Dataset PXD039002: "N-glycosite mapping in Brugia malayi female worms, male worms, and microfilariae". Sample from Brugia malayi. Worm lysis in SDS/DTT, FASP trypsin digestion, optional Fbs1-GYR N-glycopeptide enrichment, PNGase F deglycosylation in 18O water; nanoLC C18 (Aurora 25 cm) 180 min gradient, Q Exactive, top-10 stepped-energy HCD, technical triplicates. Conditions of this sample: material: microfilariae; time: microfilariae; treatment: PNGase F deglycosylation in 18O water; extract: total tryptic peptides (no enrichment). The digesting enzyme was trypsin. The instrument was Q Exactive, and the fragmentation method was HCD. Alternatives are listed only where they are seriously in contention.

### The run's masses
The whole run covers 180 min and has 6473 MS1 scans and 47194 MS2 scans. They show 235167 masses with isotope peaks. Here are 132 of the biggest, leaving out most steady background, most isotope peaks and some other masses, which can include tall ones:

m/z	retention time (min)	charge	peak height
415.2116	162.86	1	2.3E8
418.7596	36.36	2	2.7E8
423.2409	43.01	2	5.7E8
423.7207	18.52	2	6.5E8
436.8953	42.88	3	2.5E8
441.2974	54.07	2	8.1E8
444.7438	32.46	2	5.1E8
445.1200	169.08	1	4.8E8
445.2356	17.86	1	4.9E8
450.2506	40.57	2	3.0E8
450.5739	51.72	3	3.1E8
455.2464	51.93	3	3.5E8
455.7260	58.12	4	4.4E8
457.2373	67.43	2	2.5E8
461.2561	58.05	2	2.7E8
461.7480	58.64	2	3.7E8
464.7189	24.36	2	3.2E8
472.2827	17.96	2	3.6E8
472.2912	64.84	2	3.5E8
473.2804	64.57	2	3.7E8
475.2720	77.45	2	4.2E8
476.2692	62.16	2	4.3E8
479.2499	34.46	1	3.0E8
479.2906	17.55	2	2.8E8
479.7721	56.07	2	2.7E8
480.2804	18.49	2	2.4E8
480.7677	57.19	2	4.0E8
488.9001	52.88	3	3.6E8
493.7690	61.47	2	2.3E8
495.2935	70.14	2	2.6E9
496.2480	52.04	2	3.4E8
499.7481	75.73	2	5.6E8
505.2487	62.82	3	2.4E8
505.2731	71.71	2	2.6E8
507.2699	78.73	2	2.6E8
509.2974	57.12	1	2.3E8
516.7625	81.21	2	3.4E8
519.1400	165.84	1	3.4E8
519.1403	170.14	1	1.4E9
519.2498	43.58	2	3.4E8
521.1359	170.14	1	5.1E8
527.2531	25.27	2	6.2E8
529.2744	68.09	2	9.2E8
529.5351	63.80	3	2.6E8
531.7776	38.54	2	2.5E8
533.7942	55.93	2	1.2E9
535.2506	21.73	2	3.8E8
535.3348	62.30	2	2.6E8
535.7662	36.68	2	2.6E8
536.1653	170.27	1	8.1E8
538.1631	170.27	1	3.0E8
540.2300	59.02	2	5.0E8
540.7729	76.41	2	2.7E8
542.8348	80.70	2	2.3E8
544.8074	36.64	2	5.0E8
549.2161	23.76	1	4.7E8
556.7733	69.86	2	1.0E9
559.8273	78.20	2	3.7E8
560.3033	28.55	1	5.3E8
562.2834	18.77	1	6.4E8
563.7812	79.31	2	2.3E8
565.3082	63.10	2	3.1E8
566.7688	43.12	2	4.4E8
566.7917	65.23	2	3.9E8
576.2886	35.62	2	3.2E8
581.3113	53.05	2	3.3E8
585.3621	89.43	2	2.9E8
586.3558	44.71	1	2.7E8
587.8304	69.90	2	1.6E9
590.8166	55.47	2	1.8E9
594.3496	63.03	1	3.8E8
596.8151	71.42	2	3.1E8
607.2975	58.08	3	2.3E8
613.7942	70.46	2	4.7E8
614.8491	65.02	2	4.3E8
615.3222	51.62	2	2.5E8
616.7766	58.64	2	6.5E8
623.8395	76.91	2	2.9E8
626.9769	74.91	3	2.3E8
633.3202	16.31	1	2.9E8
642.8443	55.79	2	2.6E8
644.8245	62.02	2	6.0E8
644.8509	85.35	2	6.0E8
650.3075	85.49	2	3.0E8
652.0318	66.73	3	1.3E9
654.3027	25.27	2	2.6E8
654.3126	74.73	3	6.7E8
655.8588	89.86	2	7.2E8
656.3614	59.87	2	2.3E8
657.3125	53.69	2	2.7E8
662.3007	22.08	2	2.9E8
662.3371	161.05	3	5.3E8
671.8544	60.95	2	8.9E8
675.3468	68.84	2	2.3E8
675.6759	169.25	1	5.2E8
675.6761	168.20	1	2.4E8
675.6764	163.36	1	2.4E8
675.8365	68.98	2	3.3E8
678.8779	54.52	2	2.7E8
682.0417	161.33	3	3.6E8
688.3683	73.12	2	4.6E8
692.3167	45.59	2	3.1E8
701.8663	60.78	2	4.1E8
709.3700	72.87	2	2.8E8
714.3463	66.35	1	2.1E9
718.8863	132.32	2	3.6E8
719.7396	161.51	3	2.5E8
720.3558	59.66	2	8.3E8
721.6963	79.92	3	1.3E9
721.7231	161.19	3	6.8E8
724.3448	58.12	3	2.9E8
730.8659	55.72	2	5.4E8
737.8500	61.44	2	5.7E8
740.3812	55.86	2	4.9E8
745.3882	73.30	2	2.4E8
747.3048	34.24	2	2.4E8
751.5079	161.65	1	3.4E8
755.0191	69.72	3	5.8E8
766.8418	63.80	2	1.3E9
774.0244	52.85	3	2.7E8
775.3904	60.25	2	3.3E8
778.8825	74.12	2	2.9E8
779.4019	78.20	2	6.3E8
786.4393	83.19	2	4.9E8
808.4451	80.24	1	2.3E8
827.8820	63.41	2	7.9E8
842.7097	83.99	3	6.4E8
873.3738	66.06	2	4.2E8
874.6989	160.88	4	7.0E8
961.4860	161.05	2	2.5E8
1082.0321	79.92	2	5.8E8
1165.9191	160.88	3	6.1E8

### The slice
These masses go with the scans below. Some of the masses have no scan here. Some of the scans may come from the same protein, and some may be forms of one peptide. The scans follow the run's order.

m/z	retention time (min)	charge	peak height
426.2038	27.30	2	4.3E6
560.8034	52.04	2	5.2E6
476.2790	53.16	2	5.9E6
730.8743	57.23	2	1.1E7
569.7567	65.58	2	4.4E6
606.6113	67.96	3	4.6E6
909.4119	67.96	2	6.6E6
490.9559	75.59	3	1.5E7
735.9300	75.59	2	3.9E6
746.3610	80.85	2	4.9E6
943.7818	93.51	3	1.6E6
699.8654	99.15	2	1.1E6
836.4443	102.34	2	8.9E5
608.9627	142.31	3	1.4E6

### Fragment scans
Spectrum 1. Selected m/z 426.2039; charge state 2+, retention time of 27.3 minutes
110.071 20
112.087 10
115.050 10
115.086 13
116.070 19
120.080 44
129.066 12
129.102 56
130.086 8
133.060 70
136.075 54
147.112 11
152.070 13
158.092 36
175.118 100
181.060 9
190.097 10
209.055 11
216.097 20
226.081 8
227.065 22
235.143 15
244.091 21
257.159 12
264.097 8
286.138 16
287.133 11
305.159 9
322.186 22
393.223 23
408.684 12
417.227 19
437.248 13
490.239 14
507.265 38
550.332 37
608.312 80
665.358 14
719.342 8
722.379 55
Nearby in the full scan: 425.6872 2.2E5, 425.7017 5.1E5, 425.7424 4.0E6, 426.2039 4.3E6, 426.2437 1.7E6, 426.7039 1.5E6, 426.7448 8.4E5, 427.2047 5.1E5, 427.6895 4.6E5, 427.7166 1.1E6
Peptide: DQTNAFR
Confidence in the match: very strong
Competing matches: none
Matched peaks:
mz,ion
112.087,imm R-NH3
120.080,imm F
158.092,y1-NH3+
175.118,y1+
216.097,a2+
226.081,b2-H2O+
227.065,b2-NH3+
244.091,b2+
287.133,int(TNA)
305.159,y2-NH3+
322.186,y2+
393.223,y3+
490.239,y4-NH3+
507.265,y4+
608.312,y5+
719.342,y6-NH3+

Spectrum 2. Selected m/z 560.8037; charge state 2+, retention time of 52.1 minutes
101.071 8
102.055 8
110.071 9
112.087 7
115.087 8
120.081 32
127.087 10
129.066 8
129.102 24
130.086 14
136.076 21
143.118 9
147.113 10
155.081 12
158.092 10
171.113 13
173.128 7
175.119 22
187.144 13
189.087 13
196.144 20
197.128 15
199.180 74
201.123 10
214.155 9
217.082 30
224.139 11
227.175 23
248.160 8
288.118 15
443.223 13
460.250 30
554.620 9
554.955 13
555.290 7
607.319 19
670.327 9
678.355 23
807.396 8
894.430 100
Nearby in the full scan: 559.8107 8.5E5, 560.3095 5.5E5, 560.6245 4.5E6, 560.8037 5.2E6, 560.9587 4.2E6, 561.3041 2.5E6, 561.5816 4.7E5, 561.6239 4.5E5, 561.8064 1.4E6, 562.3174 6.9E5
Peptide: IISEAFPTSR
Confidence in the match: very strong
Competing matches: none
Matched peaks:
mz,ion
102.055,imm E
112.087,imm R-NH3
120.081,imm F
158.092,y1-NH3+
173.128,int(IS-CO)
175.119,y1+
189.087,int(TS)
199.180,a2+
201.123,int(IS)
217.082,int(SE)
227.175,b2+
288.118,int(SEA)
443.223,y4-NH3+
460.250,y4+
607.319,y5+
678.355,y6+
807.396,y7+
894.430,y8+

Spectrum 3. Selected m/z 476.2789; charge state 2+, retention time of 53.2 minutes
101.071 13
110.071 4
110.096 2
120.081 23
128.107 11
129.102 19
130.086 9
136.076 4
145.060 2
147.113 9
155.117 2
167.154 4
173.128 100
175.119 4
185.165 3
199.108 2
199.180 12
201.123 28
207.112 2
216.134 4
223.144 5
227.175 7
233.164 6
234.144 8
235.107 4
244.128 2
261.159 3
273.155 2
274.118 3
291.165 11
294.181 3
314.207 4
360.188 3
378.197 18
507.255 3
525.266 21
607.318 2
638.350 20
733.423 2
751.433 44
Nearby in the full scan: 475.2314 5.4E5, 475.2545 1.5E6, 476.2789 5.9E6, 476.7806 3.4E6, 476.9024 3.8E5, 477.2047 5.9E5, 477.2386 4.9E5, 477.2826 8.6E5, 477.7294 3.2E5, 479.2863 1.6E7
Peptide: TVILFSGSK
Confidence in the match: very strong
Competing matches: none
Matched peaks:
mz,ion
120.081,imm F
129.102,y1-H2O+
130.086,y1-NH3+
145.060,int(SG)
147.113,y1+
173.128,a2+
199.180,int(IL-CO)
201.123,b2+
207.112,int(FS-CO)
216.134,y2-H2O+
227.175,int(IL)
233.164,int(LF-CO)
234.144,y2+
235.107,int(FS)
261.159,int(LF)
273.155,y3-H2O+
291.165,y3+
314.207,b3+
360.188,y4-H2O+
378.197,y4+
507.255,y5-H2O+
525.266,y5+
638.350,y6+
733.423,y7-H2O+
751.433,y7+

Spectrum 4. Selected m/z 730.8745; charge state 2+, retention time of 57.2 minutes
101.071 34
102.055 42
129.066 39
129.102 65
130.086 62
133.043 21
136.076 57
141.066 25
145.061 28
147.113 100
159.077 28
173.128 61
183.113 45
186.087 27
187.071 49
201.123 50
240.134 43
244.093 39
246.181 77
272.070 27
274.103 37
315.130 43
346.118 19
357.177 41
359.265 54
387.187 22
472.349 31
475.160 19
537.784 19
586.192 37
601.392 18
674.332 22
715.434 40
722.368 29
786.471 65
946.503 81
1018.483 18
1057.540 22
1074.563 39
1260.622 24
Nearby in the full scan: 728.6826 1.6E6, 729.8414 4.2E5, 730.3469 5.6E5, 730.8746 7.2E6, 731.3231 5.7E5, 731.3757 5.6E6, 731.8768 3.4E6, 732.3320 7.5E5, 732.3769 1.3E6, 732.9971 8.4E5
Peptide: LSGEQC[Carbamidomethyl]ANELLVK
Confidence in the match: very strong
Competing matches: none
Matched peaks:
mz,ion
101.071,imm Q
102.055,imm E
129.102,y1-H2O+
130.086,y1-NH3+
133.043,imm C(cam)
145.061,int(SG)
147.113,y1+
159.077,int(GE-CO)
173.128,a2+
183.113,b2-H2O+
186.087,int(AN)
187.071,int(GE)
201.123,b2+
240.134,b3-H2O+
244.093,int(NE)
246.181,y2+
274.103,int(SGE)
315.130,int(GEQ)
346.118,int(C[Carbamidomethyl]AN)
357.177,int(NEL)
359.265,y3+
387.187,b4+
472.349,y4+
475.160,int(GEQC[Carbamidomethyl])
537.784,y9++
601.392,y5+
674.332,y12++
715.434,y6+
786.471,y7+
946.503,y8+
1057.540,y9-NH3+
1074.563,y9+
1260.622,y11+

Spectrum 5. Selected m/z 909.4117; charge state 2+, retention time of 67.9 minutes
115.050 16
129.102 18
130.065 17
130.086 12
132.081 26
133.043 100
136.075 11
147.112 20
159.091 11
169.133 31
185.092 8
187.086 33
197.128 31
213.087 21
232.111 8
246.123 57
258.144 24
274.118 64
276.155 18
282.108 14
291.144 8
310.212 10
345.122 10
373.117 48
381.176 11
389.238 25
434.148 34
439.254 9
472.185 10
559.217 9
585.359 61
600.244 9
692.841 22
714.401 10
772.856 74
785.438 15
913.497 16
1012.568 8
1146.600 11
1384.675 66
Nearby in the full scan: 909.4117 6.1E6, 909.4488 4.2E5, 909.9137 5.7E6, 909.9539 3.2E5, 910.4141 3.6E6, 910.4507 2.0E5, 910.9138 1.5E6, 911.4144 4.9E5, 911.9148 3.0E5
Peptide: SWC[Carbamidomethyl]PDC[Carbamidomethyl]VQAEPVIEK
Confidence in the match: very strong
Competing matches: none
Matched peaks:
mz,ion
129.102,y1-H2O+
130.086,y1-NH3+
133.043,imm C(cam)
147.112,y1+
159.091,imm W
169.133,int(PV-CO)
185.092,int(PD-CO)
197.128,int(PV)
213.087,int(PD)
246.123,a2+
258.144,y2-H2O+
274.118,b2+
276.155,y2+
310.212,int(PVI)
373.117,int(C[Carbamidomethyl]PD)
389.238,y3+
434.148,b3+
439.254,int(EPVI)
472.185,int(PDC[Carbamidomethyl]V)
585.359,y5+
600.244,int(PDC[Carbamidomethyl]VQ)
692.841,y12++
714.401,y6+
772.856,y13++
785.438,y7+
913.497,y8+
1012.568,y9+
1384.675,y12+

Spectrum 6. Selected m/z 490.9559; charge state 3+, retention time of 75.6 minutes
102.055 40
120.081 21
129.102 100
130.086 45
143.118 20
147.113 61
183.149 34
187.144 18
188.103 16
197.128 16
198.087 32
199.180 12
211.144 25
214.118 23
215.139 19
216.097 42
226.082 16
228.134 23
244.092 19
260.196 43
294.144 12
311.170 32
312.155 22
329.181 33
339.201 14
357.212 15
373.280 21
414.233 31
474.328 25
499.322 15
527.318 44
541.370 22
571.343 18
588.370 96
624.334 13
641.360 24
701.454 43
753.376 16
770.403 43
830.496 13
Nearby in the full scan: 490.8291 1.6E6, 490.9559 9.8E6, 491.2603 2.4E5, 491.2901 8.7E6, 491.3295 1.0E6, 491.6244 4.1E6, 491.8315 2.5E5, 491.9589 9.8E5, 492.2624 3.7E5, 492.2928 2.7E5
Peptide: KVEGLNELNTLLK
Confidence in the match: very strong
Competing matches: none
Matched peaks:
mz,ion
102.055,imm E
129.102,y1-H2O+
130.086,y1-NH3+
147.113,y1+
187.144,y3++
188.103,int(NT-CO)
197.128,int(TL-H2O)
198.087,int(NT-H2O)
211.144,b2-NH3+
215.139,int(TL)
216.097,int(NT)
226.082,int(NE-H2O)
228.134,int(LN)
244.092,int(NE)
260.196,y2+
311.170,int(LNT-H2O)
329.181,int(LNT)
339.201,b3-H2O+
357.212,b3+
373.280,y3+
414.233,b4+
474.328,y4+
499.322,a5+
527.318,b5+
571.343,y5-NH3+
588.370,y5+
624.334,b6-NH3+
641.360,b6+
701.454,y6+
753.376,b7-NH3+
770.403,b7+
830.496,y7+

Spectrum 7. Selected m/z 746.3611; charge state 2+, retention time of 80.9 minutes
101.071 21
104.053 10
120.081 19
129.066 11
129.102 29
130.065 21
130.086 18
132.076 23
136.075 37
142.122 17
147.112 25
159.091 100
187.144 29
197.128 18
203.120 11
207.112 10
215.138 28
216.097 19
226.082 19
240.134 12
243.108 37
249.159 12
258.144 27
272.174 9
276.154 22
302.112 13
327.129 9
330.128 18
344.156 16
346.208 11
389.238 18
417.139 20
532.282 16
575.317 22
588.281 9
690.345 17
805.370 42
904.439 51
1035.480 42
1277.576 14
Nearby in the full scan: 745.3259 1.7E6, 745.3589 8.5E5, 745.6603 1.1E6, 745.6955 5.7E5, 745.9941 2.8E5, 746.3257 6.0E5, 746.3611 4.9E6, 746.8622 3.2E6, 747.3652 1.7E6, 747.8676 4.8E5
Peptide: ITNQMVDDWLEK
Confidence in the match: very strong
Competing matches: none
Matched peaks:
mz,ion
101.071,imm Q
104.053,imm M
129.102,y1-H2O+
130.086,y1-NH3+
147.112,y1+
159.091,imm W
187.144,a2+
197.128,b2-H2O+
215.138,b2+
216.097,int(TN)
243.108,int(NQ)
258.144,y2-H2O+
276.154,y2+
302.112,int(DW)
330.128,int(VDD)
344.156,int(TNQ)
389.238,y3+
417.139,int(DDW)
575.317,y4+
588.281,b5+
690.345,y5+
805.370,y6+
904.439,y7+
1035.480,y8+
1277.576,y10+

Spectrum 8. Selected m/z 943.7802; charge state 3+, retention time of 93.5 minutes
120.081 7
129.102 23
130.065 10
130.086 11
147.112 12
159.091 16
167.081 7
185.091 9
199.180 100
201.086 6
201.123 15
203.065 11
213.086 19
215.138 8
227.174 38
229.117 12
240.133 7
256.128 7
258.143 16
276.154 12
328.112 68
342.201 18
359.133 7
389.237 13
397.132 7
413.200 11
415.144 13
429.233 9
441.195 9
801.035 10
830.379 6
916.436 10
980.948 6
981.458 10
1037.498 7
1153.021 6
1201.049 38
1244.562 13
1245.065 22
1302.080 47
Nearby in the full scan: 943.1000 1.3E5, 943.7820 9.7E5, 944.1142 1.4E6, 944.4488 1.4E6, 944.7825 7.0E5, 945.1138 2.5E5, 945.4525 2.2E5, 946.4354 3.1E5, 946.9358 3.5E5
Peptide: IIDSPDDIEGWDIANDDDKEAIIEK
Confidence in the match: strong
Competing matches: none
Matched peaks:
mz,ion
129.102,y1-H2O+
130.086,y1-NH3+
147.112,y1+
159.091,imm W
167.081,int(SP-H2O)
185.091,int(SP)
199.180,a2+
201.086,int(EA)
201.123,int(ID-CO)
203.065,int(DS)
213.086,int(PD)
227.174,b2+
229.117,int(ID)
258.143,y2-H2O+
276.154,y2+
328.112,int(PDD)
342.201,b3+
359.133,int(GWD)
389.237,y3+
413.200,int(IDSP)
415.144,int(DSPD)
429.233,b4+
441.195,int(PDDI)
916.436,y16++
980.948,y17++
981.458,y17++ iso1
1037.498,y18++
1201.049,y21++
1244.562,y22++
1245.065,y22++ iso1
1302.080,y23++

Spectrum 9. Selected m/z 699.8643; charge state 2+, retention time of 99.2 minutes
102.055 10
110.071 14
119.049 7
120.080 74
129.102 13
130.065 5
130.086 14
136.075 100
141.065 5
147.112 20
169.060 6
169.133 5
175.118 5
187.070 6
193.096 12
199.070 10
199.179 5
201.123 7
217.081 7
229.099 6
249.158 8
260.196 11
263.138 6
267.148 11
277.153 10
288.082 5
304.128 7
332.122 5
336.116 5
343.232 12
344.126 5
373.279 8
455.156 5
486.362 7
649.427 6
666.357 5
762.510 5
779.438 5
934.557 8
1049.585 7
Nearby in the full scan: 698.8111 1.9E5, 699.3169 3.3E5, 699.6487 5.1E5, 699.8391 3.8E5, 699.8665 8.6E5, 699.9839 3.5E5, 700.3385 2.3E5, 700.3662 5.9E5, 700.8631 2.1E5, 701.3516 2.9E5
Peptide: EGYDGDLYLLLK
Confidence in the match: very strong
Competing matches: none
Matched peaks:
mz,ion
102.055,a1+
129.102,y1-H2O+
130.086,y1-NH3+
136.075,imm Y
147.112,y1+
169.060,b2-H2O+
187.070,b2+
249.158,int(LY-CO)
260.196,y2+
277.153,int(LY)
288.082,int(DGD)
332.122,b3-H2O+
336.116,int(GYD)
373.279,y3+
486.362,y4+
649.427,y5+
762.510,y6+
934.557,y8+
1049.585,y9+

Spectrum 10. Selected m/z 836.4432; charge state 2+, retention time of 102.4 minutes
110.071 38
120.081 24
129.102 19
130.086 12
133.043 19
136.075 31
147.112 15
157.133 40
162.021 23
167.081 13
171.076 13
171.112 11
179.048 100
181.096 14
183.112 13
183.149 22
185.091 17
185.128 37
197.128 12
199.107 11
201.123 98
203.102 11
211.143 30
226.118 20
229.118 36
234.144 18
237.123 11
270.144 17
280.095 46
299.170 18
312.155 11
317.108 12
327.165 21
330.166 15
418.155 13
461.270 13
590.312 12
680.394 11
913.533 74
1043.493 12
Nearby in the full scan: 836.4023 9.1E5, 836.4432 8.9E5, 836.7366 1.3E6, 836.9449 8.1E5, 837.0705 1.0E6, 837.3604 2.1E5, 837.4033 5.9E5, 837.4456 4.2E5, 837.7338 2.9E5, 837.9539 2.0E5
Peptide: DLTSNDLPLLENISK
Confidence in the match: very strong
Competing matches: none
Matched peaks:
mz,ion
129.102,y1-H2O+
130.086,y1-NH3+
147.112,y1+
201.123,a2+
229.118,b2+
234.144,y2+
312.155,b3-H2O+
317.108,int(SND)
330.166,b3+
418.155,int(TSND)
461.270,y4+
590.312,y5+
680.394,int(PLLENI)
913.533,y8+

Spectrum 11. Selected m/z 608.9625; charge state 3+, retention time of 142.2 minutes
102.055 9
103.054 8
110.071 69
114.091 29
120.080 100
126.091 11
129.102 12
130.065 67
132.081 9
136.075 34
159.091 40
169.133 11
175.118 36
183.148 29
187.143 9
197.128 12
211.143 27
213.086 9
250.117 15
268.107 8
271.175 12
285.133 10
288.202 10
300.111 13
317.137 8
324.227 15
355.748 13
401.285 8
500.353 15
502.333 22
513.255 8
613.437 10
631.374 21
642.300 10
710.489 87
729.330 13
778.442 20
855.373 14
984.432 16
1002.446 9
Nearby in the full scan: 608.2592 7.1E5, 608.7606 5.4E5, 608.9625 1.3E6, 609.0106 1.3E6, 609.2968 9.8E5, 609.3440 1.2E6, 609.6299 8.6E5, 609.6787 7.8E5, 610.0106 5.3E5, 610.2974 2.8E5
Peptide: NYFHPDC[Carbamidomethyl]LFETLIR
Confidence in the match: strong
Competing matches: none
Matched peaks:
mz,ion
102.055,imm E
110.071,imm H
120.080,imm F
136.075,imm Y
175.118,y1+
250.117,a2+
271.175,y2-NH3+
288.202,y2+
401.285,y3+
502.333,y4+
631.374,y5+
778.442,y6+
Further peaks fit a co-eluting peptide: C[Carbamidomethyl]RPVESWSLPLLVIR [z=3] - b2+ 317.137, y4+ 500.353, b4+ 513.255, y5+ 613.437, b5+ 642.300, y6+ 710.489, b6+ 729.330, b8+ 1002.446

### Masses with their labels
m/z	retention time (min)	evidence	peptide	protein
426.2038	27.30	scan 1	DQTNAFR	Thioredoxin domain-containing protein 17 (A0A5S6PX52)
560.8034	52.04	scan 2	IISEAFPTSR	DNA ligase 3 (A0A0H5S2N5)
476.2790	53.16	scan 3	TVILFSGSK	Thioredoxin domain-containing protein 17 (A0A5S6PX52)
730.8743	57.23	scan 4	LSGEQC[Carbamidomethyl]ANELLVK	Thioredoxin domain-containing protein 17 (A0A5S6PX52)
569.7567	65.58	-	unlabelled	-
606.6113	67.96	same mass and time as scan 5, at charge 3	SWC[Carbamidomethyl]PDC[Carbamidomethyl]VQAEPVIEK	Thioredoxin domain-containing protein 17 (A0A5S6PX52)
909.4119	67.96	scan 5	SWC[Carbamidomethyl]PDC[Carbamidomethyl]VQAEPVIEK	Thioredoxin domain-containing protein 17 (A0A5S6PX52)
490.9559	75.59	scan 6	KVEGLNELNTLLK	Thioredoxin domain-containing protein 17 (A0A5S6PX52)
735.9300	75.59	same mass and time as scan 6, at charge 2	KVEGLNELNTLLK	Thioredoxin domain-containing protein 17 (A0A5S6PX52)
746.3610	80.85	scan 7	ITNQMVDDWLEK	DNA ligase 3 (A0A0H5S2N5)
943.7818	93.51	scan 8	IIDSPDDIEGWDIANDDDKEAIIEK	DNA ligase 3 (A0A0H5S2N5)
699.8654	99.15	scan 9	EGYDGDLYLLLK	DNA ligase 3 (A0A0H5S2N5)
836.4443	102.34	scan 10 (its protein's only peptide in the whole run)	DLTSNDLPLLENISK	Bma-dcs-1 (rests on one peptide)
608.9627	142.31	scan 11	NYFHPDC[Carbamidomethyl]LFETLIR	DNA ligase 3 (A0A0H5S2N5)

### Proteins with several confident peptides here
- Scans 1, 3, 4, 5 and 6: 5 peptides of Thioredoxin domain-containing protein 17 (Bm9224, A0A5S6PX52). These scans cover residues 7-19, 25-33, 38-52, 82-88 and 111-123 of its 129 residues.
- Scans 2, 7, 8, 9 and 11: 5 peptides of DNA ligase 3 (Bm4868, A0A0H5S2N5). These scans cover residues 50-63, 70-94, 236-247, 310-321 and 474-483 of its 833 residues.